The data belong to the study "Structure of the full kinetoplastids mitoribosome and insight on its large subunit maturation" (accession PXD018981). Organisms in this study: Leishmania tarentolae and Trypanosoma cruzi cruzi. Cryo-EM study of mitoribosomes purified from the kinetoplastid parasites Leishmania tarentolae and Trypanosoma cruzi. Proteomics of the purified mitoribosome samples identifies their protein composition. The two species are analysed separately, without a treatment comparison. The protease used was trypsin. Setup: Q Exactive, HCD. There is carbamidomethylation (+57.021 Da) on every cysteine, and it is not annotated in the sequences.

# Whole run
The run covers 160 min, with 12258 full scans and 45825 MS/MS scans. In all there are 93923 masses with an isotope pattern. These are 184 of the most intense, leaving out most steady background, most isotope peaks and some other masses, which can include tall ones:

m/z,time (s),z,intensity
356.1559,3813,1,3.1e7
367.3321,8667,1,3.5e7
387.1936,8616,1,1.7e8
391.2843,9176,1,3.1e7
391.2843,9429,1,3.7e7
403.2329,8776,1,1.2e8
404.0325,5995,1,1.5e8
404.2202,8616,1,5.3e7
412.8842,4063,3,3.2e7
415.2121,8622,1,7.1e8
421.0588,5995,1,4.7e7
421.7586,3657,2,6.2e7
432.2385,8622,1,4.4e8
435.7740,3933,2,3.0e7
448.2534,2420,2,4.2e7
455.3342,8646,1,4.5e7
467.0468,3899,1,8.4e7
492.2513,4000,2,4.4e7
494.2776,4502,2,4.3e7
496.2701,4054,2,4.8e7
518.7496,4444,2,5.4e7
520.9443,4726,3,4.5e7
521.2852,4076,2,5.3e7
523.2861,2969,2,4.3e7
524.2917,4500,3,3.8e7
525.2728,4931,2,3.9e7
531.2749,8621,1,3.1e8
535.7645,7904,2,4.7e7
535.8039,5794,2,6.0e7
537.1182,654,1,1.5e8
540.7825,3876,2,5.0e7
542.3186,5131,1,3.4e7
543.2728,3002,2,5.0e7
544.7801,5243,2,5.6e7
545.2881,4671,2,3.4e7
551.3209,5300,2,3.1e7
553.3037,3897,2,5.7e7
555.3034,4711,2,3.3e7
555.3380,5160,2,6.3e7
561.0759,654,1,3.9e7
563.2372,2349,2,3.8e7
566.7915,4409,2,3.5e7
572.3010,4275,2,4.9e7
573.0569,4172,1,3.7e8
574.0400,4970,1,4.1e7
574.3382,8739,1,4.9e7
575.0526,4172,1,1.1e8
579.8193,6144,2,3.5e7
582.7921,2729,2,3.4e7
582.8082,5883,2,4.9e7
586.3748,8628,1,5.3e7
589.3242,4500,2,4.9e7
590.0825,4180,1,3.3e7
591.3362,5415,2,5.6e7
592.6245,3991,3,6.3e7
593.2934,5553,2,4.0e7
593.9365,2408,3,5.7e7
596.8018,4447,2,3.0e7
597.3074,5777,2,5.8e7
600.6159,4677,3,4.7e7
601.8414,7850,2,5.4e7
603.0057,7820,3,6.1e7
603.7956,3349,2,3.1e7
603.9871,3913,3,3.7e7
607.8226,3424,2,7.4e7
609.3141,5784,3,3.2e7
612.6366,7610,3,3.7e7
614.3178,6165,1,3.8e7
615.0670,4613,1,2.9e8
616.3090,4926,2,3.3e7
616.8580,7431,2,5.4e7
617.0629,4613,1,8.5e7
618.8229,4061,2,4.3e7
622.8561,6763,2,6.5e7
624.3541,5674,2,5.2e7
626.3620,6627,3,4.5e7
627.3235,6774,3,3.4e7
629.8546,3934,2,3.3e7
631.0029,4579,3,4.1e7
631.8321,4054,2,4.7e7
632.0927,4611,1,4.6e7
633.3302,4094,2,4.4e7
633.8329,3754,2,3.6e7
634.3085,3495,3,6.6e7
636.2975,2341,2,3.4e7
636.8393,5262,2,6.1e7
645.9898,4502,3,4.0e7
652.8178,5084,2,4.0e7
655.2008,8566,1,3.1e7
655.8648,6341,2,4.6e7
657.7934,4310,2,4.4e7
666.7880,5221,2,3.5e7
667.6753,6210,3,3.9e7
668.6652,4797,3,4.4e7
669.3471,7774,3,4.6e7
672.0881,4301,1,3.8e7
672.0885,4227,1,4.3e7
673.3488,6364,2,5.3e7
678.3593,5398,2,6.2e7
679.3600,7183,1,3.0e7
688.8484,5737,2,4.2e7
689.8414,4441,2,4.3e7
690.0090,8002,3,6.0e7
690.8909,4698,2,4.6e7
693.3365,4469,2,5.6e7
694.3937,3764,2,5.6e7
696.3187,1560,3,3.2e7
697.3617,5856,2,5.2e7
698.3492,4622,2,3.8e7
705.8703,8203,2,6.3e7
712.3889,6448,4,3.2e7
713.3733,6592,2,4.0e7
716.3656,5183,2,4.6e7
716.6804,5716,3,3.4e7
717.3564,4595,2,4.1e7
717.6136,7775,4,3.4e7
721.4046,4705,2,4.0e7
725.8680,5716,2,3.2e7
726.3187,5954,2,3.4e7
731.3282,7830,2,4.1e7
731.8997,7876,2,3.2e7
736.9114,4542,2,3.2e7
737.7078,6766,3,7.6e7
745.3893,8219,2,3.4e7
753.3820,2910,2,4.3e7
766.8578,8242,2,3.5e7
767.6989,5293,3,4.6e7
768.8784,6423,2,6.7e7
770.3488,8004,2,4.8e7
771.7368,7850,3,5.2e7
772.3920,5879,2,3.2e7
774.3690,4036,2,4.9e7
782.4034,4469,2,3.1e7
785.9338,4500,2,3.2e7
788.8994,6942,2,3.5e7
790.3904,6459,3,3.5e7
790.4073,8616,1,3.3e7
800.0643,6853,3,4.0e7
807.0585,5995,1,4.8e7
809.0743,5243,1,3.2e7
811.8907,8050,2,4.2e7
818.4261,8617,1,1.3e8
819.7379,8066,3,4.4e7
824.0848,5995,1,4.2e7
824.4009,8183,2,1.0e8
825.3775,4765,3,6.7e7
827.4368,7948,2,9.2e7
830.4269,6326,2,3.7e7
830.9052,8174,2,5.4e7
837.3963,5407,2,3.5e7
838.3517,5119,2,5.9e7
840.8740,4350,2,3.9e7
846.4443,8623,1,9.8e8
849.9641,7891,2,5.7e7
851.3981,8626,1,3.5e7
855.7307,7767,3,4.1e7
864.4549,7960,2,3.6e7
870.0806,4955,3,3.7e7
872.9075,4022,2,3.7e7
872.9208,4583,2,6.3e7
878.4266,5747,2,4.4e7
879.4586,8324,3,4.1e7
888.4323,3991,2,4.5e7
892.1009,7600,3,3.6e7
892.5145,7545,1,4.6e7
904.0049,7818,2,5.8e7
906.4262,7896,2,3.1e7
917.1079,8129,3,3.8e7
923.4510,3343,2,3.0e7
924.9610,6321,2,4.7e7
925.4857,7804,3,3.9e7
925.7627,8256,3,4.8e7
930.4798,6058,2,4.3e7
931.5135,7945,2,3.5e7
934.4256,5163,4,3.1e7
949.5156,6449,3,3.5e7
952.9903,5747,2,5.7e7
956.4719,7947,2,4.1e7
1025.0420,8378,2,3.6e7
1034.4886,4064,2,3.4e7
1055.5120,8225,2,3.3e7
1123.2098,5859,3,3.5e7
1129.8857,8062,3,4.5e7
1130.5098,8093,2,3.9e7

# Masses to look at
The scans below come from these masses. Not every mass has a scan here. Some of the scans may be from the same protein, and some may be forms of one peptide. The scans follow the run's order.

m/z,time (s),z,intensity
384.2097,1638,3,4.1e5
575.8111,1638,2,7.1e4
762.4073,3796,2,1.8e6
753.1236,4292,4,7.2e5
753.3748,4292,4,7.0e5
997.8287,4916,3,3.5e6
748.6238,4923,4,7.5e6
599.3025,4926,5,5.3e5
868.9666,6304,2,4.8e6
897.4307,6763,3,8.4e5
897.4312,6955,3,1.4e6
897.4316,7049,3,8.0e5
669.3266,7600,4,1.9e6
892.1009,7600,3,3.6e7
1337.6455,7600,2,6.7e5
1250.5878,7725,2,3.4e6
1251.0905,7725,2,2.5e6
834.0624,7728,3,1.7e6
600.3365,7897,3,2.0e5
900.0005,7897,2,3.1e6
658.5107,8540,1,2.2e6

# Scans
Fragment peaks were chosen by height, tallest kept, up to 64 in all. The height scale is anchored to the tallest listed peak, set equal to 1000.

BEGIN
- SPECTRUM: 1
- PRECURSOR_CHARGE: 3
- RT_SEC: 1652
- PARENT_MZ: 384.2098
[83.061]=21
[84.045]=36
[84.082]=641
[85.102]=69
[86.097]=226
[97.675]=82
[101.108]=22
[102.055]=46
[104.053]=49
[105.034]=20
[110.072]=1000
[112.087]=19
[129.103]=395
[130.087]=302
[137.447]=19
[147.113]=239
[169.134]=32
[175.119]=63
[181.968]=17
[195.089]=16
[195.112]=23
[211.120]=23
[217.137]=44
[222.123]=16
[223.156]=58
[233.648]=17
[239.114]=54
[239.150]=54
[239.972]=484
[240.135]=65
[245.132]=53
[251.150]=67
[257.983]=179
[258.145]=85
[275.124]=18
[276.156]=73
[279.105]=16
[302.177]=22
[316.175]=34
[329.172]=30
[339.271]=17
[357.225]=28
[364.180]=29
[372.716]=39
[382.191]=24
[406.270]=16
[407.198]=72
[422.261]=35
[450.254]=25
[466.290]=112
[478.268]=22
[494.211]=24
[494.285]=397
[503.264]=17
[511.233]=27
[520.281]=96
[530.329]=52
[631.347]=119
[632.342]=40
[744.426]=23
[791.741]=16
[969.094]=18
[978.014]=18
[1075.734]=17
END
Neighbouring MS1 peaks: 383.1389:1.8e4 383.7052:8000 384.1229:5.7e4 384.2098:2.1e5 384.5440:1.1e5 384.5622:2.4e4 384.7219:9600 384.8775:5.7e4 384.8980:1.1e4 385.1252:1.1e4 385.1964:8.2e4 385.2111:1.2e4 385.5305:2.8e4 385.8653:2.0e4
Fragment assignments:
ion	m/z
E-H2O immonium	84.045
K-NH3 immonium	84.082
L/I immonium	86.097
K immonium	101.108
E immonium	102.055
M immonium	104.053
H immonium	110.072
R-NH3 immonium	112.087
y1-H2O+	129.103
y1-NH3+	130.087
y1+	147.113
TH-CO internal	211.120
LM-CO internal	217.137
HL-CO internal	223.156
TH internal	239.114
b2-NH3+	239.150
LM internal	245.132
HL internal	251.150
y2-H2O+	258.145
HH internal	275.124
y2+	276.156
b5++	316.175
y5++	329.172
b3+	357.225
b6++	372.716
HLM internal	382.191
y3+	407.198
a4+	466.290
b4+	494.285
HLME internal	511.233
y4+	520.281
b5+	631.347
b6+	744.426
Hits:
1) VRTHHLMEK	0.99
Protein: Uncharacterized protein (LtaPh_3535400, A0A640KU25)

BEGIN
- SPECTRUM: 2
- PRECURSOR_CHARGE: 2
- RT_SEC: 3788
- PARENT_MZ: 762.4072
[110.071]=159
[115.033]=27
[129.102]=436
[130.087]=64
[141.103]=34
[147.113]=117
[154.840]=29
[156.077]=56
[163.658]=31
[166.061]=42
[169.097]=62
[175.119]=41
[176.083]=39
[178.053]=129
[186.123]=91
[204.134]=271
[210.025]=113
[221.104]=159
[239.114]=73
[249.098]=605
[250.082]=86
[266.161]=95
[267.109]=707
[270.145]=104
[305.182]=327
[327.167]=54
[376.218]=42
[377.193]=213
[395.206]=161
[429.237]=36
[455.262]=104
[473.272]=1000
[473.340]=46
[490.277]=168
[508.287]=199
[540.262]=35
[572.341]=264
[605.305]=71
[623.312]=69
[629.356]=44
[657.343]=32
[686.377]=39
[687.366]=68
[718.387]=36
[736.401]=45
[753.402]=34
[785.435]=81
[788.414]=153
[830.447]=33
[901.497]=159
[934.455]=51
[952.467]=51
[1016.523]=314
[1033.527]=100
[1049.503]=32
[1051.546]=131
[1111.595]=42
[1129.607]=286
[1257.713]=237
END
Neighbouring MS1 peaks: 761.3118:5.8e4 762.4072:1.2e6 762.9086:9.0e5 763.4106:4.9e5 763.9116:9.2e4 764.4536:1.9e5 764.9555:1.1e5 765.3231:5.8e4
Fragment assignments:
ion	m/z
H immonium	110.071
y1-H2O+	129.102
y1-NH3+	130.087
PA-CO internal	141.103
y1+	147.113
PA internal	169.097
y2-H2O+	186.123
y2+	204.134
a2+	239.114
b2-H2O+	249.098
HK internal	266.161
b2+	267.109
PAT internal	270.145
y3+	305.182
PATG internal	327.167
y4+	376.218
b3-H2O+	377.193
b3+	395.206
LTDV internal	429.237
y5-H2O+	455.262
y5+	473.272
b4-H2O+	490.277
b4+	508.287
y6+	572.341
b5-H2O+	605.305
b5+	623.312
y12++	629.356
y7+	687.366
b6-H2O+	718.387
b6+	736.401
precursor-H2O++	753.402
y8+	788.414
y9+	901.497
b8-H2O+	934.455
b8+	952.467
y10+	1016.523
b9-H2O+	1033.527
b9+	1051.546
y11-H2O+	1111.595
y11+	1129.607
y12+	1257.713
Hits:
1) EHKLDLTDVPATGK	0.99
Protein: Dihydrolipoamide acetyltransferase component of pyruvate dehydrogenase complex (LtaPh_0501900, A0A640K9E7)

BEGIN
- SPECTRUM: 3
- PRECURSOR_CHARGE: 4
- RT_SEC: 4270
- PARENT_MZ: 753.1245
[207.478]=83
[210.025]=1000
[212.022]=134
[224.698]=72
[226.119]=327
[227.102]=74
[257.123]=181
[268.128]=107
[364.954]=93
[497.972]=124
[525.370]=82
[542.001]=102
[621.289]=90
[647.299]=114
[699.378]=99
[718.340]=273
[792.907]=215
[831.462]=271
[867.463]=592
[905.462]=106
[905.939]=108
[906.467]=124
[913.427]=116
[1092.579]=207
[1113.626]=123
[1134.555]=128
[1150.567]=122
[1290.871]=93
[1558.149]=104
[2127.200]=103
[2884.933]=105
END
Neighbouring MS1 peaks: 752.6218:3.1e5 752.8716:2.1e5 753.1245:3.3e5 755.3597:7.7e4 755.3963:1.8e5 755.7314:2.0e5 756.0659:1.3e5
Fragment assignments:
ion	m/z
PTTYSA internal	621.289
y7+	699.378
y9+	867.463
y18++	905.462
b9+	913.427
y11+	1092.579
b12-CH4SO+	1134.555
Hits:
1) GKPM[+15.9949]PSPAMPSTPPTTYSAPQPASVHAASK via the M+2 peak	0.30
2) GKPMPSPAM[+15.9949]PSTPPTTYSAPQPASVHAASK via the M+2 peak	0.30
Protein: Dihydrolipoamide acetyltransferase component of pyruvate dehydrogenase complex (LtaPh_0501900, A0A640K9E7), if the peptide is right

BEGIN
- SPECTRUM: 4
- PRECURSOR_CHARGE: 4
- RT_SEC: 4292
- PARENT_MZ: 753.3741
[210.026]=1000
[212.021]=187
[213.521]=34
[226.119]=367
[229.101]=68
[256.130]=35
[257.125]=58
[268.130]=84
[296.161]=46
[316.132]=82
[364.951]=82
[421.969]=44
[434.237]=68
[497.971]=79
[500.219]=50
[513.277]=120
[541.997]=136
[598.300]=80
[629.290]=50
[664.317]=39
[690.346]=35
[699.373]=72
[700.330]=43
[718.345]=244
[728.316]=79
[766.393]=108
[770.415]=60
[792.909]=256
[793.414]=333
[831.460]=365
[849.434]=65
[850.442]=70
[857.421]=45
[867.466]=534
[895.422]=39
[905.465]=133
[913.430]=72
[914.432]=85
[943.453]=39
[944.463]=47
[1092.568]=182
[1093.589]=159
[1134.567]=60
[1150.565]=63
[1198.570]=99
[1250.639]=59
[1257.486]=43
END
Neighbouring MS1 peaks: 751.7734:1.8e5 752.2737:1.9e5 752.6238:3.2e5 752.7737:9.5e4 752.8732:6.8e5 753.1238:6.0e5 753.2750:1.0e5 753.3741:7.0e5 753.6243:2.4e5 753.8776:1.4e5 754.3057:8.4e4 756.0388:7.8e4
Fragment assignments:
ion	m/z
SPA internal	256.130
TPP internal	296.161
MPS internal	316.132
y9++	434.237
PSPAM[+15.9949] internal	500.219
y5+	513.277
b6+	598.300
y7+	699.373
b8+	766.393
y8+	770.415
y9-NH3+	850.442
y9+	867.466
b9-H2O+	895.422
y18++	905.465
b9+	913.430
b18-NH3++	914.432
y11+	1092.568
b12+	1198.570
y13+	1250.639
Hits:
1) GKPMPSPAM[+15.9949]PSTPPTTYSAPQPASVHAASK via the M+3 peak	0.90
Protein: Dihydrolipoamide acetyltransferase component of pyruvate dehydrogenase complex (LtaPh_0501900, A0A640K9E7)

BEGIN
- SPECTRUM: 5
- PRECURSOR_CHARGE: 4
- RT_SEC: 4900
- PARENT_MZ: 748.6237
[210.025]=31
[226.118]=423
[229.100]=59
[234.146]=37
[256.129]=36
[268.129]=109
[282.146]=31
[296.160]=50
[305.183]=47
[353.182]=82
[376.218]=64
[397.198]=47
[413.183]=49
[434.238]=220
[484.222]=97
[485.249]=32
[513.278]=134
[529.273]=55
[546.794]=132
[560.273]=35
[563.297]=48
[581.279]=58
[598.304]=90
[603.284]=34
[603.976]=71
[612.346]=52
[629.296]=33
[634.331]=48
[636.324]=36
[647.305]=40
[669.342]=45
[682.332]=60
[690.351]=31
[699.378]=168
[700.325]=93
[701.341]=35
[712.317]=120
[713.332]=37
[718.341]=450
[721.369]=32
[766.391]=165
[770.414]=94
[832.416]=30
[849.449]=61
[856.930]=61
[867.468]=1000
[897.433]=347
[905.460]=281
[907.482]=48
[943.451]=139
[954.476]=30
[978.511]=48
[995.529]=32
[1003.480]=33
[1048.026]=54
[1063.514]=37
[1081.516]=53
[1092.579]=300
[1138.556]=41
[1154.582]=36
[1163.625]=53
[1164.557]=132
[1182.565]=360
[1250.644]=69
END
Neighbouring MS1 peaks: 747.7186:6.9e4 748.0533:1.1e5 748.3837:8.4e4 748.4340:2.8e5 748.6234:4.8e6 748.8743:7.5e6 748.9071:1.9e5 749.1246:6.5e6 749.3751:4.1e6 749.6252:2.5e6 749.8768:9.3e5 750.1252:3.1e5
Fragment assignments:
ion	m/z
PQ internal	226.118
PM internal	229.100
y2+	234.146
SPA internal	256.129
PSP internal	282.146
TPP internal	296.160
y3+	305.183
PSPA internal	353.182
y4+	376.218
PMPS internal	413.183
y9++	434.238
PSPAM internal	484.222
y5+	513.278
y11++	546.794
PPTTY internal	560.273
PASVHA internal	563.297
b6-NH3+	581.279
b6+	598.304
y18+++	603.976
y6+	612.346
PPTTYS internal	647.305
y7+	699.378
b8+	766.391
y8+	770.414
y17++	856.930
y9+	867.468
b9+	897.433
y18++	905.460
y10+	995.529
y21++	1048.026
b11-H2O+	1063.514
b11+	1081.516
y11+	1092.579
y12+	1163.625
b12-H2O+	1164.557
b12+	1182.565
y13+	1250.644
Hits:
1) GKPMPSPAMPSTPPTTYSAPQPASVHAASK	0.99
Protein: Dihydrolipoamide acetyltransferase component of pyruvate dehydrogenase complex (LtaPh_0501900, A0A640K9E7)

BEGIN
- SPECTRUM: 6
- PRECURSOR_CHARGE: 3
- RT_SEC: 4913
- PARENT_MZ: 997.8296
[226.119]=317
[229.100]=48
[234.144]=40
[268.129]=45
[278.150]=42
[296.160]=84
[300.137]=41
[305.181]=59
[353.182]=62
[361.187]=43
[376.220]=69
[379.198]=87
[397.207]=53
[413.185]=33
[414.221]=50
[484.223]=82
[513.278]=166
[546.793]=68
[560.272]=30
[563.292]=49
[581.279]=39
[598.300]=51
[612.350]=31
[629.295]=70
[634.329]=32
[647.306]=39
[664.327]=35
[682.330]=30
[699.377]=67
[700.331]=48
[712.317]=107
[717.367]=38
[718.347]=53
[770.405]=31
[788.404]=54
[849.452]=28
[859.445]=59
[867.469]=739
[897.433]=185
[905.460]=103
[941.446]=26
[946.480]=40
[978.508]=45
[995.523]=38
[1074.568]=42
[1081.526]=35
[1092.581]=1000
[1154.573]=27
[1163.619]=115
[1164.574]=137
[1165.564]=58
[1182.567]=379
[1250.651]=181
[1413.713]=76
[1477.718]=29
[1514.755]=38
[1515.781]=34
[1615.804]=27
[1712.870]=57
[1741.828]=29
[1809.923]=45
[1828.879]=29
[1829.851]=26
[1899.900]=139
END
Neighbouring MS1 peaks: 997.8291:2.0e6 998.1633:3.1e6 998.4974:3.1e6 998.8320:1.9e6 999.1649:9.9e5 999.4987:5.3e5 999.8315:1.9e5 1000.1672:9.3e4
Same neutral mass as scan 5, at another charge and at about the same time. Recurring here: that scan's y7+, y9+, y10+, y11+, y11++, y12+, y13+ and y18++.
Fragment assignments:
ion	m/z
PQ internal	226.119
PM internal	229.100
y2+	234.144
TPP-H2O internal	278.150
TPP internal	296.160
PAM internal	300.137
y3+	305.181
PSPA internal	353.182
y4+	376.220
TPPT internal	397.207
PMPS internal	413.185
b4+	414.221
PSPAM internal	484.223
y5+	513.278
y11++	546.793
PPTTY internal	560.272
PASVHA internal	563.292
b6-NH3+	581.279
b6+	598.300
y6+	612.350
PPTTYS internal	647.306
y7+	699.377
y9-H2O+	849.452
y9+	867.469
b9+	897.433
y18++	905.460
b19-H2O++	941.446
y10-NH3+	978.508
y10+	995.523
y11-H2O+	1074.568
b11+	1081.526
y11+	1092.581
a12+	1154.573
y12+	1163.619
b12+	1182.567
y13+	1250.651
y14+	1413.713
b15+	1477.718
y15+	1514.755
y16+	1615.804
y17+	1712.870
b17+	1741.828
y18+	1809.923
b18+	1828.879
b19+	1899.900
Hits:
1) GKPMPSPAMPSTPPTTYSAPQPASVHAASK	0.99
Protein: Dihydrolipoamide acetyltransferase component of pyruvate dehydrogenase complex (LtaPh_0501900, A0A640K9E7)

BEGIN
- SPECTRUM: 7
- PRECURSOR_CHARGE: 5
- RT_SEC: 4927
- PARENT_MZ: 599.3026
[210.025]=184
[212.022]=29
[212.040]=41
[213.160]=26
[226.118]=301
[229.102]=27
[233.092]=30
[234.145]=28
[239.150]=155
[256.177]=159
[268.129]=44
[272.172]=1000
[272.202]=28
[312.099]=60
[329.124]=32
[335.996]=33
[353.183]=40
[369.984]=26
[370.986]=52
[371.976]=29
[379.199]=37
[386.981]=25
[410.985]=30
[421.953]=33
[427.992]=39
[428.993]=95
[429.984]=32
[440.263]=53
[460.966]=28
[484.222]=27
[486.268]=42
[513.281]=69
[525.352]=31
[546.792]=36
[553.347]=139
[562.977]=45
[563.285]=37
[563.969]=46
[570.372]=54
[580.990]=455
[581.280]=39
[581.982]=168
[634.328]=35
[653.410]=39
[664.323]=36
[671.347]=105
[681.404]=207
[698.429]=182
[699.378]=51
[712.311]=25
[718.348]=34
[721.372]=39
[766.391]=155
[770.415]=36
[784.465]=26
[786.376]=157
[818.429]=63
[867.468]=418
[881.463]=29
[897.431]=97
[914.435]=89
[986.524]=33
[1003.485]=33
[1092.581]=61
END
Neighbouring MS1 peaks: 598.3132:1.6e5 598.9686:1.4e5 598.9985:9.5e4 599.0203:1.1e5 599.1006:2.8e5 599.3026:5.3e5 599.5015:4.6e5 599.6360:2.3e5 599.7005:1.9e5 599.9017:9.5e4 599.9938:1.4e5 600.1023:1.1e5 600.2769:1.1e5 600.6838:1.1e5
Fragment assignments:
ion	m/z
y2+	234.145
y5+	513.281
y11++	546.792
b6-NH3+	581.280
y7+	699.378
b8+	766.391
y8+	770.415
y9+	867.468
b9+	897.431
y11+	1092.581
Hits:
1) GKPMPSPAMPSTPPTTYSAPQPASVHAASK via the M+1 peak	0.90
Protein: Dihydrolipoamide acetyltransferase component of pyruvate dehydrogenase complex (LtaPh_0501900, A0A640K9E7)

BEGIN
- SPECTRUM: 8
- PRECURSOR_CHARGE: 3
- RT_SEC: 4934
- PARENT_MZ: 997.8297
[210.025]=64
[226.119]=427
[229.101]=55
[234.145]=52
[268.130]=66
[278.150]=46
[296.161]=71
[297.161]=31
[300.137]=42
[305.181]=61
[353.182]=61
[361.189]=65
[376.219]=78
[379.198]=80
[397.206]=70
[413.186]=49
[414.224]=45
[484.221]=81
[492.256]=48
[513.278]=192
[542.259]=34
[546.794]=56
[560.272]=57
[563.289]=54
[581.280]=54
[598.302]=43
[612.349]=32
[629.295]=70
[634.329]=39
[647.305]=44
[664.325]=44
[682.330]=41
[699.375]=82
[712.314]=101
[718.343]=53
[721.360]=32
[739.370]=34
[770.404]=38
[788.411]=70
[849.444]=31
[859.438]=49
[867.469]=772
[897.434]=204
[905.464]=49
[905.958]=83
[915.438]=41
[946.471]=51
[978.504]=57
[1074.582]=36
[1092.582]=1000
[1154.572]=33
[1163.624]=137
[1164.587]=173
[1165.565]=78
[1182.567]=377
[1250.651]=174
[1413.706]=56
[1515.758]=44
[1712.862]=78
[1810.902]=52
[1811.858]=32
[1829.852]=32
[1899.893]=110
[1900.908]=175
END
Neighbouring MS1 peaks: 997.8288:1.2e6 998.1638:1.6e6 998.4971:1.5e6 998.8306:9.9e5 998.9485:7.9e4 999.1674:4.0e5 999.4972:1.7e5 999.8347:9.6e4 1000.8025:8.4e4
Same precursor as scan 6 and at about the same time. Recurring here: that scan's y9+, y11+, y11++, y12+, y13+, y14+, y17+ and y18++.
Fragment assignments:
ion	m/z
PQ internal	226.119
PM internal	229.101
y2+	234.145
TPP-H2O internal	278.150
TPP internal	296.161
PAM internal	300.137
y3+	305.181
PSPA internal	353.182
y4+	376.219
TPPT internal	397.206
PMPS internal	413.186
PSPAM internal	484.221
PASVH internal	492.256
y5+	513.278
y11++	546.794
PPTTY internal	560.272
b6-NH3+	581.280
b6+	598.302
y6+	612.349
PPTTYS internal	647.305
y7+	699.375
b15++	739.370
y9+	867.469
b9+	897.434
y18++	905.464
y18++ iso1	905.958
y10-NH3+	978.504
y11+	1092.582
a12+	1154.572
y12+	1163.624
b12+	1182.567
y13+	1250.651
y14+	1413.706
y17+	1712.862
b19+	1899.893
b19+ iso1	1900.908
Hits:
1) GKPMPSPAMPSTPPTTYSAPQPASVHAASK	0.99
Protein: Dihydrolipoamide acetyltransferase component of pyruvate dehydrogenase complex (LtaPh_0501900, A0A640K9E7)

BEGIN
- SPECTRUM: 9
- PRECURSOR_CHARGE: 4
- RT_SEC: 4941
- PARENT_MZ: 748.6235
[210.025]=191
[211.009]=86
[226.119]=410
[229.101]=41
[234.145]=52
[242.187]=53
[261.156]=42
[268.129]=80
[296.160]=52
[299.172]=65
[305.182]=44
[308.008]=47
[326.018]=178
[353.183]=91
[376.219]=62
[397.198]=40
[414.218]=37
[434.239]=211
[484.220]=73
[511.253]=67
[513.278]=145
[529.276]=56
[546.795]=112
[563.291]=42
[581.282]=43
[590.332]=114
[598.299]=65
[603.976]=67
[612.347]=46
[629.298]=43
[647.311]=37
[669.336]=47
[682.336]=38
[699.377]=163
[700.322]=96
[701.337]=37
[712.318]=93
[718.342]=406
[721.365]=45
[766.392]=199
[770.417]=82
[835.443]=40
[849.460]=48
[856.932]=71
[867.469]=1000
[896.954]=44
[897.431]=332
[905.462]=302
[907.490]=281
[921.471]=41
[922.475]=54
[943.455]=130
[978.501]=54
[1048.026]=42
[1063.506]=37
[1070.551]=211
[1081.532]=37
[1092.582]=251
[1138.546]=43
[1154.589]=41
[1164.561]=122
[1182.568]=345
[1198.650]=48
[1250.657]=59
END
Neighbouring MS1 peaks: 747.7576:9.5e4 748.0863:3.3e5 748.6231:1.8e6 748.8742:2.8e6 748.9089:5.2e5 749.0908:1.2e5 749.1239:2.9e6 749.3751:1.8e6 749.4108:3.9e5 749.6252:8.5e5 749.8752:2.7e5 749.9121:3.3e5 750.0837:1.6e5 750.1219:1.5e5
The same precursor as scan 5. Recurring here: that scan's y9++, y11+, y11++, y13+, y17++, y18++, y18+++ and y21++.
Fragment assignments:
ion	m/z
PQ internal	226.119
PM internal	229.101
y2+	234.145
TPP internal	296.160
y3+	305.182
PSPA internal	353.183
y4+	376.219
b4+	414.218
y9++	434.239
PSPAM internal	484.220
y5+	513.278
y11++	546.795
PASVHA internal	563.291
b6+	598.299
y18+++	603.976
y6+	612.347
y7+	699.377
b8+	766.392
y8+	770.417
y9-H2O+	849.460
y17++	856.932
y9+	867.469
y18-NH3++	896.954
b9+	897.431
y18++	905.462
y10-NH3+	978.501
y21++	1048.026
b11-H2O+	1063.506
y11+	1092.582
b23-NH3++	1138.546
b12-H2O+	1164.561
b12+	1182.568
y13+	1250.657
Hits:
1) GKPMPSPAMPSTPPTTYSAPQPASVHAASK	0.99
Protein: Dihydrolipoamide acetyltransferase component of pyruvate dehydrogenase complex (LtaPh_0501900, A0A640K9E7)

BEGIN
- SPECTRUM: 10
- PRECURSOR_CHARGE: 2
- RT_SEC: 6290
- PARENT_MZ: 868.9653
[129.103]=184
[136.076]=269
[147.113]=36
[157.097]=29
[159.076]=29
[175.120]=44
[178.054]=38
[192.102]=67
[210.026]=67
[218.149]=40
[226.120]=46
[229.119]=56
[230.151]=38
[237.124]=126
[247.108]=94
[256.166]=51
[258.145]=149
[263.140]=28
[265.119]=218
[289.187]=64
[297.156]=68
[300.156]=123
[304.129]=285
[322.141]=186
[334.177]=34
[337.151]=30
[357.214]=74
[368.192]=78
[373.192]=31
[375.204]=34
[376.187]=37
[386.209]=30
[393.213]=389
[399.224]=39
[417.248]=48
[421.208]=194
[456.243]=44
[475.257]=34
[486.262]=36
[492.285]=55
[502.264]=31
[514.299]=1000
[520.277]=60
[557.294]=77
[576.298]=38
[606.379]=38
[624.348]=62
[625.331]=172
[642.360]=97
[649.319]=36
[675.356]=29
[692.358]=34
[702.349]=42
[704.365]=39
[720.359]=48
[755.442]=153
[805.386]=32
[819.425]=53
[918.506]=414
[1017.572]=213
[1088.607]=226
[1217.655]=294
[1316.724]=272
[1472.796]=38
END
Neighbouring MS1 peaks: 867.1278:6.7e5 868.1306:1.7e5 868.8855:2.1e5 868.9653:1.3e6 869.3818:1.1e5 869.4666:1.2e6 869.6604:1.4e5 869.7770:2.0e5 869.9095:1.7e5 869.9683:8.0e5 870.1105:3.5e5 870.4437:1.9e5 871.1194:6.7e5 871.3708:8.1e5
Fragment assignments:
ion	m/z
y1-H2O+	129.103
Y immonium	136.076
y1+	147.113
GV internal	157.097
TG internal	159.076
y2+	218.149
QP internal	226.120
VE internal	229.119
a2+	237.124
b2-H2O+	247.108
GVV internal	256.166
TGV internal	258.145
VY internal	263.140
b2+	265.119
y3+	289.187
PGAA internal	297.156
VEA internal	300.156
b3-H2O+	304.129
b3+	322.141
AVY internal	334.177
TGVV internal	357.214
PGAAA internal	368.192
a4+	393.213
VVEA internal	399.224
y5+	417.248
b4+	421.208
a5+	492.285
b5-H2O+	502.264
y6+	514.299
b5+	520.277
y7-NH3+	625.331
y7+	642.360
b6+	649.319
a7+	692.358
b7-H2O+	702.349
b7+	720.359
y8+	755.442
b8+	819.425
y9+	918.506
y10+	1017.572
y11+	1088.607
y12+	1217.655
y13+	1316.724
Hits:
1) YTGVVEAVYLQPGAAAK	0.99
Protein: Dihydrolipoamide acetyltransferase component of pyruvate dehydrogenase complex (LtaPh_0501900, A0A640K9E7)

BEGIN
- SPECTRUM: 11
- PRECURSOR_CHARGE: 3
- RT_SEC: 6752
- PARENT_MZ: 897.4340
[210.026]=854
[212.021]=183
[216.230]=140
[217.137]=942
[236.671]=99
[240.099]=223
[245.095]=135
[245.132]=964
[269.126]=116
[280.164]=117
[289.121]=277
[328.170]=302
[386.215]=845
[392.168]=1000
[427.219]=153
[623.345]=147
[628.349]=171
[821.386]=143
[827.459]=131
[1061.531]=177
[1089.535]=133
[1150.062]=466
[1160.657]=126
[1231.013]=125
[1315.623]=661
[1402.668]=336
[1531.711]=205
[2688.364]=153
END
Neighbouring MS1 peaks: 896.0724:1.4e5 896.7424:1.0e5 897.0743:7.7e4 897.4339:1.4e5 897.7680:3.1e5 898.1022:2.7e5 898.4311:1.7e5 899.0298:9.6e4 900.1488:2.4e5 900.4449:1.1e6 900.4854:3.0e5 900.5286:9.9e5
Fragment assignments:
ion	m/z
a2+	217.137
M[+15.9949]P internal	245.095
b2+	245.132
b3-CH4SO+	328.170
y4+	386.215
b3+	392.168
PSLE internal	427.219
y6+	628.349
y15-NH3++	821.386
y8+	827.459
y10+	1089.535
y21++	1150.062
y12+	1315.623
y13+	1402.668
Hits:
1) MIM[+15.9949]PSLETLQQSPEMMAQNKPGGR	0.90
Protein: Uncharacterized protein (LtaPh_3535400, A0A640KU25)

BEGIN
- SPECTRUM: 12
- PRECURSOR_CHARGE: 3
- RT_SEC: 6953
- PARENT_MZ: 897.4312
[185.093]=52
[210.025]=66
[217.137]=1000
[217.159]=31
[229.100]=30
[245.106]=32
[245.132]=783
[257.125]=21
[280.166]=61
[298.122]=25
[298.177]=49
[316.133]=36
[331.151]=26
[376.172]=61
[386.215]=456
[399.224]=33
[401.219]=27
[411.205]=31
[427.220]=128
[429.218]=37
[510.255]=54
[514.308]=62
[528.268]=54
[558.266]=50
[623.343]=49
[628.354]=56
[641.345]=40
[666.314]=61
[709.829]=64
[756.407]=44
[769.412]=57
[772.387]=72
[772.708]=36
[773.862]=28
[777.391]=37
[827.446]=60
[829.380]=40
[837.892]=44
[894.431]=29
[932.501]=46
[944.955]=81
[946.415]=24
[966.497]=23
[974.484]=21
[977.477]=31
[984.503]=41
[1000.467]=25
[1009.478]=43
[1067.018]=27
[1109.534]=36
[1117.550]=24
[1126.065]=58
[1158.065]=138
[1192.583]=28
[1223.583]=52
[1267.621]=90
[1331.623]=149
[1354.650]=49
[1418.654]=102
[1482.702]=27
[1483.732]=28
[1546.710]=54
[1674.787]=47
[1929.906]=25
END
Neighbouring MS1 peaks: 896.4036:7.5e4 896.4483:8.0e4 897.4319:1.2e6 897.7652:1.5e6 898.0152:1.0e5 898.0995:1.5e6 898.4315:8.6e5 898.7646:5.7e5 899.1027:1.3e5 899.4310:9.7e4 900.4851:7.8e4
The same precursor as scan 11, but 3 min later. A modification may sit on another residue here, which would move the fragments between the two sites. Recurring here: scan 11's b2+, y4+, y6+ and y8+.
Fragment assignments:
ion	m/z
PS internal	185.093
a2+	217.137
MP internal	229.100
b2+	245.132
QQ internal	257.125
PSL-H2O internal	280.166
MPS-H2O internal	298.122
PSL internal	298.177
MPS internal	316.133
b3+	376.172
y4+	386.215
PSLE internal	427.220
IMPS internal	429.218
y5+	514.308
PSLET internal	528.268
y6+	628.354
y12++	666.314
y13++	709.829
y7+	756.407
y14++	773.862
y8+	827.446
y15-NH3++	829.380
y15++	837.892
y16++	894.431
y17++	944.955
y9+	974.484
y18-CH4SO++	977.477
y18-H2O++	1000.467
y18++	1009.478
y20++	1109.534
y21-CH4SO++	1126.065
y21++	1158.065
y22++	1223.583
y12-CH4SO+	1267.621
y12+	1331.623
y13-CH4SO+	1354.650
y13+	1418.654
y14+	1546.710
y15+	1674.787
Hits:
1) MIMPSLETLQQSPEMM[+15.9949]AQNKPGGR	0.95
Protein: Uncharacterized protein (LtaPh_3535400, A0A640KU25)

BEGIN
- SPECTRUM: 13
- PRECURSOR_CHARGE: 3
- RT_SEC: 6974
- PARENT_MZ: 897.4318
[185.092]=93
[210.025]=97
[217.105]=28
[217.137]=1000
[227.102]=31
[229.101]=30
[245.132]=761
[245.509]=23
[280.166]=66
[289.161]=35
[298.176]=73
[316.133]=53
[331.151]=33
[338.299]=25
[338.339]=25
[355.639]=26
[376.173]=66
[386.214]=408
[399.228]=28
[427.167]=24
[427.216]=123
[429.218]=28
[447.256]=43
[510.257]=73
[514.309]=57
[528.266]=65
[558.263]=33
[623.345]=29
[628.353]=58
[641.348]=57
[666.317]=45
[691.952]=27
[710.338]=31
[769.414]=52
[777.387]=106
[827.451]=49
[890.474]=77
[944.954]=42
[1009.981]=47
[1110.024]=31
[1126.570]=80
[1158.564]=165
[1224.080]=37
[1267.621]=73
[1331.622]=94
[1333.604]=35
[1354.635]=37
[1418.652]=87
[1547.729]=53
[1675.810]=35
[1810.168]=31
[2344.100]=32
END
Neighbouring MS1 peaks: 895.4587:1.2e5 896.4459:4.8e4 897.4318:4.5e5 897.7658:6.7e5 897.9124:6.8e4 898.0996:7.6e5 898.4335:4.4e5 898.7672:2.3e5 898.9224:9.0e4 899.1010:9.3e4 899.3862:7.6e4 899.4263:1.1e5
Same precursor as scan 12 and at about the same time. Shared peaks include that scan's y4+, y5+, y6+, y8+, y12+, y12++, y13+ and y17++.
Fragment assignments:
ion	m/z
PS internal	185.092
a2+	217.137
PE internal	227.102
MP internal	229.101
b2+	245.132
PSL-H2O internal	280.166
y3+	289.161
PSL internal	298.176
MPS internal	316.133
b3+	376.173
y4+	386.214
PSLE internal	427.216
IMPS internal	429.218
y5+	514.309
PSLET internal	528.266
y6+	628.353
PSLETL internal	641.348
y12++	666.317
y8+	827.451
y17++	944.954
b10-H2O+	1126.570
y12-CH4SO+	1267.621
y12+	1331.622
y13+	1418.652
Hits:
1) MIMPSLETLQQSPEMM[+15.9949]AQNKPGGR	0.55
2) MIMPSLETLQQSPEM[+15.9949]MAQNKPGGR	0.35
Protein: Uncharacterized protein (LtaPh_3535400, A0A640KU25)

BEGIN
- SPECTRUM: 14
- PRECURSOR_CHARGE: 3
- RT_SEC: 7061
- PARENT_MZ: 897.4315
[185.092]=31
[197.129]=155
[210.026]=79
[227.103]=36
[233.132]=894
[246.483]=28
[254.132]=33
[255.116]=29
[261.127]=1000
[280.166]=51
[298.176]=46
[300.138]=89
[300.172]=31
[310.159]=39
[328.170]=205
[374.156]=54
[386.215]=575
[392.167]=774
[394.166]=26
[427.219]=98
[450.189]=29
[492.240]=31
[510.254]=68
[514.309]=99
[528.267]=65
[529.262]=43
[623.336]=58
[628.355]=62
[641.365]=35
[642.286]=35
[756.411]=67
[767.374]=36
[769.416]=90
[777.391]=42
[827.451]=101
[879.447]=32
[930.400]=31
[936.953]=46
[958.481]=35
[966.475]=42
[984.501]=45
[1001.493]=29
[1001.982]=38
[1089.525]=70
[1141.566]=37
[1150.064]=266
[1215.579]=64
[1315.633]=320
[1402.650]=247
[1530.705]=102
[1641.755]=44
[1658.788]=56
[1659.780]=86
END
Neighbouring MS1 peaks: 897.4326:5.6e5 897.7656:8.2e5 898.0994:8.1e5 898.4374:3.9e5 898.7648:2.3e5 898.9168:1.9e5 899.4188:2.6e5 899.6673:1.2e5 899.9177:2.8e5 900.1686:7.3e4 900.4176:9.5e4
Same precursor as scan 12, but 2 min later. A modification may sit on another residue here, which would move the fragments between the two sites. The peaks in common include scan 12's y4+, y5+, y6+, y7+ and y8+.
Fragment assignments:
ion	m/z
PS internal	185.092
b2-CH4SO+	197.129
PE internal	227.103
a2+	233.132
b2+	261.127
PSL-H2O internal	280.166
PSL internal	298.176
b3-CH4SO+	328.170
b3-H2O+	374.156
y4+	386.215
b3+	392.167
PSLE internal	427.219
y5+	514.309
PSLET internal	528.267
y6+	628.355
y7+	756.411
y8+	827.451
y17++	936.953
y9+	958.481
y18++	1001.493
y10+	1089.525
y21-NH3++	1141.566
y21++	1150.064
y22++	1215.579
y12+	1315.633
y13+	1402.650
y14+	1530.705
y15-NH3+	1641.755
y15+	1658.788
y15+ iso1	1659.780
Hits:
1) M[+15.9949]IMPSLETLQQSPEMMAQNKPGGR	0.99
Protein: Uncharacterized protein (LtaPh_3535400, A0A640KU25)

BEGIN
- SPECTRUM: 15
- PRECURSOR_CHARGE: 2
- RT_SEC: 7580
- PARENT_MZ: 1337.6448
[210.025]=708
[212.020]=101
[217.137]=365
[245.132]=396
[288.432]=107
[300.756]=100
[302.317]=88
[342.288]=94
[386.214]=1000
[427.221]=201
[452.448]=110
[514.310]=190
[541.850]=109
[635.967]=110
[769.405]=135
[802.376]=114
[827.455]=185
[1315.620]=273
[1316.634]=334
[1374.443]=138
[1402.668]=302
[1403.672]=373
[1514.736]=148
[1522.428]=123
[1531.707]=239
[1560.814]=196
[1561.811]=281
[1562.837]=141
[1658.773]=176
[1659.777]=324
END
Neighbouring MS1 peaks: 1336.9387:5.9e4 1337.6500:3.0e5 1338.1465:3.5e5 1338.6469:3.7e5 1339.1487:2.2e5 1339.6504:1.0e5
Relative to scan 12, this peptide measures about 16.00 Da lighter. The peaks in common include scan 12's b2+, y4+, y5+ and y8+. Moved by the same mass: scan 12's y12+ to 1315.620, y13+ to 1402.668, y15+ to 1658.773.
Fragment assignments:
ion	m/z
a2+	217.137
b2+	245.132
y4+	386.214
PSLE internal	427.221
y5+	514.310
b7+	802.376
y8+	827.455
y12+	1315.620
y12+ iso1	1316.634
y13+	1402.668
y13+ iso1	1403.672
y15+	1658.773
y15+ iso1	1659.777
Hits:
1) MIMPSLETLQQSPEMMAQNKPGGR	0.90
Protein: Uncharacterized protein (LtaPh_3535400, A0A640KU25)

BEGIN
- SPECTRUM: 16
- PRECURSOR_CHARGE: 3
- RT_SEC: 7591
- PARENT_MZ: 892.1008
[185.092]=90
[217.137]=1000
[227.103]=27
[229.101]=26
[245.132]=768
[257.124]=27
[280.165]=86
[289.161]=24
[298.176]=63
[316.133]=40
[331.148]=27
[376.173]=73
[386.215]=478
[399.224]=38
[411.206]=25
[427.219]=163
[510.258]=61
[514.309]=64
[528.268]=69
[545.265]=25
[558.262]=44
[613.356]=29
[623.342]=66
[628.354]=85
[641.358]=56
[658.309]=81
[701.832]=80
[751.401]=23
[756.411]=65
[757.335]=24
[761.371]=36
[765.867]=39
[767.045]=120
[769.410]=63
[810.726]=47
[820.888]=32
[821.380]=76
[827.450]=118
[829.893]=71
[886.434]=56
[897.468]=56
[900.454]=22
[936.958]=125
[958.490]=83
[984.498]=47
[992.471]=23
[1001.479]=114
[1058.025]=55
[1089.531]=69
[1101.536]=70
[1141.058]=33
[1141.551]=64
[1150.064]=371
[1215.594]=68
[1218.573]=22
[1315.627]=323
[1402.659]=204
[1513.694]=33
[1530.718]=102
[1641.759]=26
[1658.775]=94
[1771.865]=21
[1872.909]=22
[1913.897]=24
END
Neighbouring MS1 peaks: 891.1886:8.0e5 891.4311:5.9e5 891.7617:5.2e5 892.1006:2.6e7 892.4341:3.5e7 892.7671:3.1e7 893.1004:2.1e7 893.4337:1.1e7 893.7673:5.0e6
Same neutral mass as scan 15, at another charge and at about the same time. The peaks in common include scan 15's b2+, y4+, y5+, y8+, y12+, y13+ and y15+.
Fragment assignments:
ion	m/z
PS internal	185.092
a2+	217.137
PE internal	227.103
MP internal	229.101
b2+	245.132
QQ internal	257.124
PSL-H2O internal	280.165
y3+	289.161
PSL internal	298.176
MPS internal	316.133
b3+	376.173
y4+	386.215
PSLE internal	427.219
y5+	514.309
PSLET internal	528.268
y10++	545.265
y6+	628.354
y13++	701.832
y7+	756.411
y14++	765.867
y21+++	767.045
y22+++	810.726
y15-H2O++	820.888
y15-NH3++	821.380
y8+	827.450
y15++	829.893
y16++	886.434
y17++	936.958
y9+	958.490
y18-H2O++	992.471
y18++	1001.479
y19++	1058.025
y10+	1089.531
y20++	1101.536
y21-H2O++	1141.058
y21-NH3++	1141.551
y21++	1150.064
y22++	1215.594
y11+	1218.573
y12+	1315.627
y13+	1402.659
y14-NH3+	1513.694
y14+	1530.718
y15-NH3+	1641.759
y15+	1658.775
y16+	1771.865
y17+	1872.909
Hits:
1) MIMPSLETLQQSPEMMAQNKPGGR	0.99
Protein: Uncharacterized protein (LtaPh_3535400, A0A640KU25)

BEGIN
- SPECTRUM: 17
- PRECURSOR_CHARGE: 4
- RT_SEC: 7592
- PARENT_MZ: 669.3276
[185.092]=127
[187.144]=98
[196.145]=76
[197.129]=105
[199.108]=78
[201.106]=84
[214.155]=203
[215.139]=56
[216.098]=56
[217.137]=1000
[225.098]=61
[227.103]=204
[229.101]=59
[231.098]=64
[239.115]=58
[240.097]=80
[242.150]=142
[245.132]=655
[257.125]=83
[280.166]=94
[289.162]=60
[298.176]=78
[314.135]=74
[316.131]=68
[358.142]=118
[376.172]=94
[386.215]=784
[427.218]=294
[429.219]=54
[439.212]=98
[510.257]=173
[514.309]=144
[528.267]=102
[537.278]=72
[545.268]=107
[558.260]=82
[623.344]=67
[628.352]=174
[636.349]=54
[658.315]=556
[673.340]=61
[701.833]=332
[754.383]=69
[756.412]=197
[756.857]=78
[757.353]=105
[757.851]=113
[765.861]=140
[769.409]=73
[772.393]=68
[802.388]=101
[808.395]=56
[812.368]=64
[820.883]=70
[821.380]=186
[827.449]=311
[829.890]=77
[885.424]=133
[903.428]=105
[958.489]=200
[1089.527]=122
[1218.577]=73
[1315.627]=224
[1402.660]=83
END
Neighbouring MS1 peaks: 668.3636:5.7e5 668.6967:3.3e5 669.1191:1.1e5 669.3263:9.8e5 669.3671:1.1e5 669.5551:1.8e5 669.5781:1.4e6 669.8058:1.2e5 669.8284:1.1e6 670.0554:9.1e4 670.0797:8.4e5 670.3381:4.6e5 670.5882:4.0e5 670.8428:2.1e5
Same neutral mass as scan 16, in a different charge state and at about the same time. Shared peaks include scan 16's y10+, y10++, y11+, y12+, y13+, y13++, y14++ and y15++.
Fragment assignments:
ion	m/z
PS internal	185.092
TL-CO internal	187.144
TL-H2O internal	197.129
PE-CO internal	199.108
MP-CO internal	201.106
LQ-CO internal	214.155
TL internal	215.139
QS internal	216.098
a2+	217.137
PE internal	227.103
MP internal	229.101
ET internal	231.098
LQ internal	242.150
b2+	245.132
QQ internal	257.125
PSL-H2O internal	280.166
y3+	289.162
PSL internal	298.176
SPE internal	314.135
MPS internal	316.131
PEM internal	358.142
b3+	376.172
y4+	386.215
PSLE internal	427.218
IMPS internal	429.219
y12+++	439.212
y5+	514.309
PSLET internal	528.267
y10++	545.268
y6+	628.352
y12++	658.315
b6+	673.340
y13++	701.833
y7+	756.412
y14-H2O++	756.857
y14-NH3++	757.353
y14-NH3++ iso1	757.851
y14++	765.861
b7+	802.388
y15-H2O++	820.883
y15-NH3++	821.380
y8+	827.449
y15++	829.890
b8-H2O+	885.424
b8+	903.428
y9+	958.489
y10+	1089.527
y11+	1218.577
y12+	1315.627
y13+	1402.660
Hits:
1) MIMPSLETLQQSPEMMAQNKPGGR	0.99
Protein: Uncharacterized protein (LtaPh_3535400, A0A640KU25)

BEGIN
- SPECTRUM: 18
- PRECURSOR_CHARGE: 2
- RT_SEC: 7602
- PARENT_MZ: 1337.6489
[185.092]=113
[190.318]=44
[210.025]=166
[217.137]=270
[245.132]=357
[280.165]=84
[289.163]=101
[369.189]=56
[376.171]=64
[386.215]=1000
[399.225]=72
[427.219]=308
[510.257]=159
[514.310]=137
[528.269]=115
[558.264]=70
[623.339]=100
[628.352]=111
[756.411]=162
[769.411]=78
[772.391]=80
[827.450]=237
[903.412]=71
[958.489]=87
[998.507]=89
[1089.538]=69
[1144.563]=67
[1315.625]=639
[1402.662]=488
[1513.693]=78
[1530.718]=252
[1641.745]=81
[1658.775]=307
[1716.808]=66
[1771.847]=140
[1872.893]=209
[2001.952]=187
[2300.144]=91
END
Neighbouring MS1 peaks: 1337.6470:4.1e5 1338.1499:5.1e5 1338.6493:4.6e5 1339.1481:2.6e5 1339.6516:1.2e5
Same neutral mass as scan 17, at another charge and at about the same time. The peaks in common include that scan's y5+, y6+, y7+, y8+, y9+, y10+, y12+ and y13+.
Fragment assignments:
ion	m/z
PS internal	185.092
a2+	217.137
b2+	245.132
y3+	289.163
y4-NH3+	369.189
b3+	376.171
y4+	386.215
PSLE internal	427.219
y5+	514.310
PSLET internal	528.269
y6+	628.352
y7+	756.411
y8+	827.450
y9+	958.489
b9-H2O+	998.507
y10+	1089.538
b10+	1144.563
y12+	1315.625
y13+	1402.662
y14-NH3+	1513.693
y14+	1530.718
y15-NH3+	1641.745
y15+	1658.775
b15+	1716.808
y16+	1771.847
y17+	1872.893
y18+	2001.952
Hits:
1) MIMPSLETLQQSPEMMAQNKPGGR	0.99
Protein: Uncharacterized protein (LtaPh_3535400, A0A640KU25)

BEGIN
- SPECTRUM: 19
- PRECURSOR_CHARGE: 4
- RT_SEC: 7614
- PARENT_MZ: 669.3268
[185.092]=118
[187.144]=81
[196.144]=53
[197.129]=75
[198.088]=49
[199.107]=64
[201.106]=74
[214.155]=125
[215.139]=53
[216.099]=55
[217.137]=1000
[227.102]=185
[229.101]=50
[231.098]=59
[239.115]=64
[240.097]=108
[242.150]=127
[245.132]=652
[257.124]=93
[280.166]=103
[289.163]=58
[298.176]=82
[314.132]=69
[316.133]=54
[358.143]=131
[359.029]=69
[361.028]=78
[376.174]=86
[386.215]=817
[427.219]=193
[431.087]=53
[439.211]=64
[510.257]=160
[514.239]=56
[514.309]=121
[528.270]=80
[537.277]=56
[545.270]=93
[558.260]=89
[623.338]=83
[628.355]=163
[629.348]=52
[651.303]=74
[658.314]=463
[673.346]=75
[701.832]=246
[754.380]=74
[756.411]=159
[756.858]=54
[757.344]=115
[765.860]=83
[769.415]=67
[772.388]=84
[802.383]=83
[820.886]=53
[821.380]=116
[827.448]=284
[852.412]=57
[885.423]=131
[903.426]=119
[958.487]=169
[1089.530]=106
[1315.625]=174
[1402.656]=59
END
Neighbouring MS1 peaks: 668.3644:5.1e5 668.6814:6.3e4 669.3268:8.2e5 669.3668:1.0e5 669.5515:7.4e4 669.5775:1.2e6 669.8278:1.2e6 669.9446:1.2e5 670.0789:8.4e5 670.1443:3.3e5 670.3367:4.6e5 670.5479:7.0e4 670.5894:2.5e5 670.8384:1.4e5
The same neutral mass as scan 16, in a different charge state and at about the same time. Recurring here: scan 16's y8+, y9+, y10+, y10++, y12+, y13+, y13++ and y14++.
Fragment assignments:
ion	m/z
PS internal	185.092
TL-CO internal	187.144
TL-H2O internal	197.129
QS-H2O internal	198.088
PE-CO internal	199.107
MP-CO internal	201.106
LQ-CO internal	214.155
TL internal	215.139
QS internal	216.099
a2+	217.137
PE internal	227.102
MP internal	229.101
ET internal	231.098
LQ internal	242.150
b2+	245.132
QQ internal	257.124
PSL-H2O internal	280.166
y3+	289.163
PSL internal	298.176
SPE internal	314.132
MPS internal	316.133
PEM internal	358.143
b3+	376.174
y4+	386.215
PSLE internal	427.219
y12+++	439.211
y5+	514.309
PSLET internal	528.270
y10++	545.270
y6+	628.355
y12++	658.314
b6+	673.346
y13++	701.832
y7+	756.411
y14-H2O++	756.858
y14-NH3++	757.344
y14++	765.860
b7+	802.383
y15-H2O++	820.886
y15-NH3++	821.380
y8+	827.448
b8-H2O+	885.423
b8+	903.426
y9+	958.487
y10+	1089.530
y12+	1315.625
y13+	1402.656
Hits:
1) MIMPSLETLQQSPEMMAQNKPGGR	0.99
Protein: Uncharacterized protein (LtaPh_3535400, A0A640KU25)

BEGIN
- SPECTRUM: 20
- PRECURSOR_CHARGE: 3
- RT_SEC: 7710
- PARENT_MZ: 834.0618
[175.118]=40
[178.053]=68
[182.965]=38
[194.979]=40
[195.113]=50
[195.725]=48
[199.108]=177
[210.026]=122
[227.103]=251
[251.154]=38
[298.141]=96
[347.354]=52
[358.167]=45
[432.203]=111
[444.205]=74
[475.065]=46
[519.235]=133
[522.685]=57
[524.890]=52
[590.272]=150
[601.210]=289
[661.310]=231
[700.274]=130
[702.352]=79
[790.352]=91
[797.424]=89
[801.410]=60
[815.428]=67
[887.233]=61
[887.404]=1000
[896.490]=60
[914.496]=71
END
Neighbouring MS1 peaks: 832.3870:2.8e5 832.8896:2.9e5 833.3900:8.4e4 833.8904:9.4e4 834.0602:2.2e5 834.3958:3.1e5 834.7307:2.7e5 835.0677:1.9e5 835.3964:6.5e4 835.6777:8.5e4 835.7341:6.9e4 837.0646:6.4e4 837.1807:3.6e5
Fragment assignments:
ion	m/z
y1+	175.118
PE-CO internal	199.108
PE internal	227.103
PEA internal	298.141
y3+	432.203
y8++	444.205
y4+	519.235
y5+	590.272
PEGSDD internal	601.210
y6+	661.310
b7+	702.352
y7+	790.352
b8-H2O+	797.424
b8+	815.428
y8+	887.404
b9-H2O+	896.490
b9+	914.496
Hits:
1) VGSVMLDIVPEGSDDVPEAASPCR	0.90
Protein: Dihydrolipoamide acetyltransferase component of pyruvate dehydrogenase complex (LtaPh_0501900, A0A640K9E7)

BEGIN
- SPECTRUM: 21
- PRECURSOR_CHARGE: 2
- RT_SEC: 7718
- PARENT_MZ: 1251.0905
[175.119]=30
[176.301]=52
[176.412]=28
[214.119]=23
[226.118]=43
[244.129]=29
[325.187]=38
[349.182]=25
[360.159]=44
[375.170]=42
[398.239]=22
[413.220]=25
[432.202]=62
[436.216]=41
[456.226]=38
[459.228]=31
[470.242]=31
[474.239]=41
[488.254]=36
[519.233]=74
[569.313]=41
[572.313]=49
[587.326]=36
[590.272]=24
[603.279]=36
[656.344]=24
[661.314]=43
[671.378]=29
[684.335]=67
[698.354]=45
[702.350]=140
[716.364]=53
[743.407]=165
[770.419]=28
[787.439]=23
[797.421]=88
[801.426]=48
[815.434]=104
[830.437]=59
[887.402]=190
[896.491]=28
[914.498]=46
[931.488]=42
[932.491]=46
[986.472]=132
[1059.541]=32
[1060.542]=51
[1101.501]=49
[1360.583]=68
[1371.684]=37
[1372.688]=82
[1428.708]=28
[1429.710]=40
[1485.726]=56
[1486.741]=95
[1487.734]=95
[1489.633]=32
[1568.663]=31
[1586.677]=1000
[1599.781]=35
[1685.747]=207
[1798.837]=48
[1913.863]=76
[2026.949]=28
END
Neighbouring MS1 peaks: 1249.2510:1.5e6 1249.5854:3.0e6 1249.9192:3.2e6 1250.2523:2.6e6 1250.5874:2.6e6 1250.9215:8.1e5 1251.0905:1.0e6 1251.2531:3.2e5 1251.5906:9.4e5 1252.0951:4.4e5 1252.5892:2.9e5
Fragment assignments:
ion	m/z
y1+	175.119
b3-H2O+	226.118
b3+	244.129
b4-H2O+	325.187
MLD internal	360.159
GSVM internal	375.170
y3+	432.202
b5-H2O+	456.226
VMLD internal	459.228
b5+	474.239
y4+	519.233
b6-H2O+	569.313
b6+	587.326
y5+	590.272
y6+	661.314
b7-H2O+	684.335
b7+	702.350
a8+	787.439
b8-H2O+	797.421
b8+	815.434
y8+	887.402
b9-H2O+	896.491
b9+	914.498
y9+	986.472
y10+	1101.501
y13+	1360.583
y14+	1489.633
y15-H2O+	1568.663
y15+	1586.677
y16+	1685.747
y17+	1798.837
y18+	1913.863
y19+	2026.949
Hits:
1) VGSVMLDIVPEGSDDVPEAASPCR via the M+1 peak	0.99
Protein: Dihydrolipoamide acetyltransferase component of pyruvate dehydrogenase complex (LtaPh_0501900, A0A640K9E7)

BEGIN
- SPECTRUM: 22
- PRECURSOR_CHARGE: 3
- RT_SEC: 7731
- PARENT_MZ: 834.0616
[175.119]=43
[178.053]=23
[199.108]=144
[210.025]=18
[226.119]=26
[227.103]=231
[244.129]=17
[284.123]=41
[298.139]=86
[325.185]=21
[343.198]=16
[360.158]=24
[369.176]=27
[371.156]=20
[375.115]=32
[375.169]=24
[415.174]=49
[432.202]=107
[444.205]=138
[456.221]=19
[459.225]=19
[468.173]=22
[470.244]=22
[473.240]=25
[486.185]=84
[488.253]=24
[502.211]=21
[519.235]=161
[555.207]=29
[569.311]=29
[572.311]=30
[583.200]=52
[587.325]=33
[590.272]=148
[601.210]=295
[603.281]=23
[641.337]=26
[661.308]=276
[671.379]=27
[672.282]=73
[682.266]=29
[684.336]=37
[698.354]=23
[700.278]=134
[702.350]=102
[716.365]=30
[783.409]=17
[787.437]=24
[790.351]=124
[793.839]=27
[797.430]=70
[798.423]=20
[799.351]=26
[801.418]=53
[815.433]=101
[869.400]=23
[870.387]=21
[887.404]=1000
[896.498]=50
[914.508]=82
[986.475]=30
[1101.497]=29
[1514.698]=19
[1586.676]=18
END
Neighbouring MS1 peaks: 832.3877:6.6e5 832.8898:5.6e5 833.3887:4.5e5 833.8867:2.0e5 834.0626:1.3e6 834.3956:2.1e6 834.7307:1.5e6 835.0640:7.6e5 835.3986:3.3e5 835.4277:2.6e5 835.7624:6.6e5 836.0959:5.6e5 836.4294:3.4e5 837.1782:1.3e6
The same precursor as scan 20 and at about the same time. Recurring here: that scan's y1+, y3+, y4+, y5+, y6+, y7+, y8+ and y8++.
Fragment assignments:
ion	m/z
y1+	175.119
PE-CO internal	199.108
b3-H2O+	226.119
PE internal	227.103
b3+	244.129
PEG internal	284.123
PEA internal	298.139
b4-H2O+	325.185
b4+	343.198
MLD internal	360.158
PEAA internal	369.176
PEGS internal	371.156
GSDD internal	375.115
GSVM internal	375.169
y3-NH3+	415.174
y3+	432.202
y8++	444.205
VMLD internal	459.225
MLDI internal	473.240
PEGSD internal	486.185
y4-NH3+	502.211
y4+	519.235
b6-H2O+	569.311
b6+	587.325
y5+	590.272
PEGSDD internal	601.210
y6+	661.308
y13-NH3++	672.282
b7-H2O+	684.336
b7+	702.350
a8+	787.437
y7+	790.351
y15++	793.839
b8-H2O+	797.430
b8+	815.433
y8-H2O+	869.400
y8+	887.404
b9-H2O+	896.498
b9+	914.508
y9+	986.475
y10+	1101.497
b15+	1514.698
y15+	1586.676
Hits:
1) VGSVMLDIVPEGSDDVPEAASPCR	0.99
Protein: Dihydrolipoamide acetyltransferase component of pyruvate dehydrogenase complex (LtaPh_0501900, A0A640K9E7)

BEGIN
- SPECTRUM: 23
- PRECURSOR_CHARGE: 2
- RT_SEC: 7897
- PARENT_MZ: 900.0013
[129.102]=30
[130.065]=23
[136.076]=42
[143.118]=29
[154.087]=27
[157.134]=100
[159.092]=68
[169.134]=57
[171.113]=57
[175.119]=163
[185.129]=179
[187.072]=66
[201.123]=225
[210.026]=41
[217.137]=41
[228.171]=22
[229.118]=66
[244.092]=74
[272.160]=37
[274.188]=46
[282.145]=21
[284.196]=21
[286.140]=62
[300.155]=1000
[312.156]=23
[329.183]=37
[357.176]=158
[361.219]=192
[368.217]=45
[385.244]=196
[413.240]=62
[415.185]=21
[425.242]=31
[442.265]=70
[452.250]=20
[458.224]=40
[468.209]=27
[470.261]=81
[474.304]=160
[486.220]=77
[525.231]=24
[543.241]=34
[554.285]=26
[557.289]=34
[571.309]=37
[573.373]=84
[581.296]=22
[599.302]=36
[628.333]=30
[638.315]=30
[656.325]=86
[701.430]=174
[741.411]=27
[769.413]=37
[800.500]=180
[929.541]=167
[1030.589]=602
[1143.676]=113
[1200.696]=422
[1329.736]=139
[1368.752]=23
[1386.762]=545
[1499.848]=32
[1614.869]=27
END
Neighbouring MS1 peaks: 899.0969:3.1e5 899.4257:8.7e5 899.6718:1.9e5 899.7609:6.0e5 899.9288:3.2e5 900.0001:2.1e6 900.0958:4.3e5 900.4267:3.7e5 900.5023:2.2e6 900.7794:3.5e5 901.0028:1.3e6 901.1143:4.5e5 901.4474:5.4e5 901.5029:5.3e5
Fragment assignments:
ion	m/z
IG-CO internal	143.118
a2+	157.134
IG internal	171.113
y1+	175.119
b2+	185.129
AD internal	187.072
LS internal	201.123
DI internal	229.118
GEG internal	244.092
a3+	272.160
y2+	274.188
b3-H2O+	282.145
DIG internal	286.140
b3+	300.155
EVQ internal	357.176
y3+	361.219
a4+	385.244
b4+	413.240
DIGE internal	415.185
a5+	442.265
b5-H2O+	452.250
TEVQ internal	458.224
b5+	470.261
y4+	474.304
a6+	571.309
y5+	573.373
b6-H2O+	581.296
b6+	599.302
a7+	628.333
b7-H2O+	638.315
b7+	656.325
y6+	701.430
a8+	741.411
b8+	769.413
y7+	800.500
y8+	929.541
y9+	1030.589
y10+	1143.676
y11+	1200.696
y12+	1329.736
y13-H2O+	1368.752
y13+	1386.762
y14+	1499.848
y15+	1614.869
Hits:
1) LADIGEGITEVQVLSVR	0.99
Protein: Dihydrolipoamide acetyltransferase component of pyruvate dehydrogenase complex (LtaPh_0501900, A0A640K9E7)

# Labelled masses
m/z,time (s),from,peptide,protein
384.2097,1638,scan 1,VRTHHLMEK,Uncharacterized protein (A0A640KU25)
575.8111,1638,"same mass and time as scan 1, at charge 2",VRTHHLMEK,Uncharacterized protein (A0A640KU25)
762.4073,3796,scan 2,EHKLDLTDVPATGK,Dihydrolipoamide acetyltransferase component of pyruvate dehydrogenase complex (A0A640K9E7)
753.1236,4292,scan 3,GKPM[+15.9949]PSPAMPSTPPTTYSAPQPASVHAASK via the M+2 peak (only a guess),"Dihydrolipoamide acetyltransferase component of pyruvate dehydrogenase complex (A0A640K9E7), if the peptide is right"
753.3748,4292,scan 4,GKPMPSPAM[+15.9949]PSTPPTTYSAPQPASVHAASK via the M+3 peak,Dihydrolipoamide acetyltransferase component of pyruvate dehydrogenase complex (A0A640K9E7)
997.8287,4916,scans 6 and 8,GKPMPSPAMPSTPPTTYSAPQPASVHAASK,Dihydrolipoamide acetyltransferase component of pyruvate dehydrogenase complex (A0A640K9E7)
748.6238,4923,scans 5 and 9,GKPMPSPAMPSTPPTTYSAPQPASVHAASK,Dihydrolipoamide acetyltransferase component of pyruvate dehydrogenase complex (A0A640K9E7)
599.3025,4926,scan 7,GKPMPSPAMPSTPPTTYSAPQPASVHAASK via the M+1 peak,Dihydrolipoamide acetyltransferase component of pyruvate dehydrogenase complex (A0A640K9E7)
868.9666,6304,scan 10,YTGVVEAVYLQPGAAAK,Dihydrolipoamide acetyltransferase component of pyruvate dehydrogenase complex (A0A640K9E7)
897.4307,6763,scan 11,MIM[+15.9949]PSLETLQQSPEMMAQNKPGGR,Uncharacterized protein (A0A640KU25)
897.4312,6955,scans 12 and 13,MIMPSLETLQQSPEMM[+15.9949]AQNKPGGR,Uncharacterized protein (A0A640KU25)
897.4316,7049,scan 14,M[+15.9949]IMPSLETLQQSPEMMAQNKPGGR,Uncharacterized protein (A0A640KU25)
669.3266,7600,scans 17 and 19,MIMPSLETLQQSPEMMAQNKPGGR,Uncharacterized protein (A0A640KU25)
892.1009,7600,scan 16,MIMPSLETLQQSPEMMAQNKPGGR,Uncharacterized protein (A0A640KU25)
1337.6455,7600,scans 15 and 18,MIMPSLETLQQSPEMMAQNKPGGR,Uncharacterized protein (A0A640KU25)
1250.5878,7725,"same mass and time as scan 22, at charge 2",VGSVMLDIVPEGSDDVPEAASPCR,Dihydrolipoamide acetyltransferase component of pyruvate dehydrogenase complex (A0A640K9E7)
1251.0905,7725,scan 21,VGSVMLDIVPEGSDDVPEAASPCR via the M+1 peak,Dihydrolipoamide acetyltransferase component of pyruvate dehydrogenase complex (A0A640K9E7)
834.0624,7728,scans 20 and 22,VGSVMLDIVPEGSDDVPEAASPCR,Dihydrolipoamide acetyltransferase component of pyruvate dehydrogenase complex (A0A640K9E7)
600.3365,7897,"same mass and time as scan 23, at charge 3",LADIGEGITEVQVLSVR,Dihydrolipoamide acetyltransferase component of pyruvate dehydrogenase complex (A0A640K9E7)
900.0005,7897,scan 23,LADIGEGITEVQVLSVR,Dihydrolipoamide acetyltransferase component of pyruvate dehydrogenase complex (A0A640K9E7)
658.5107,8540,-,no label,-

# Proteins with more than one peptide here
- Scans 1, 11, 12, 13, 14, 15, 16, 17, 18 and 19: 2 peptides of Uncharacterized protein (LtaPh_3535400, A0A640KU25). These scans cover residues 377-409 of its 440 residues.
- Scans 2, 4, 5, 6, 7, 8, 9, 10, 20, 21, 22 and 23: 5 peptides of Dihydrolipoamide acetyltransferase component of pyruvate dehydrogenase complex (LtaPh_0501900, A0A640K9E7). These scans cover residues 52-68, 97-167 and 180-193 of its 479 residues. Scan 3 may belong here too.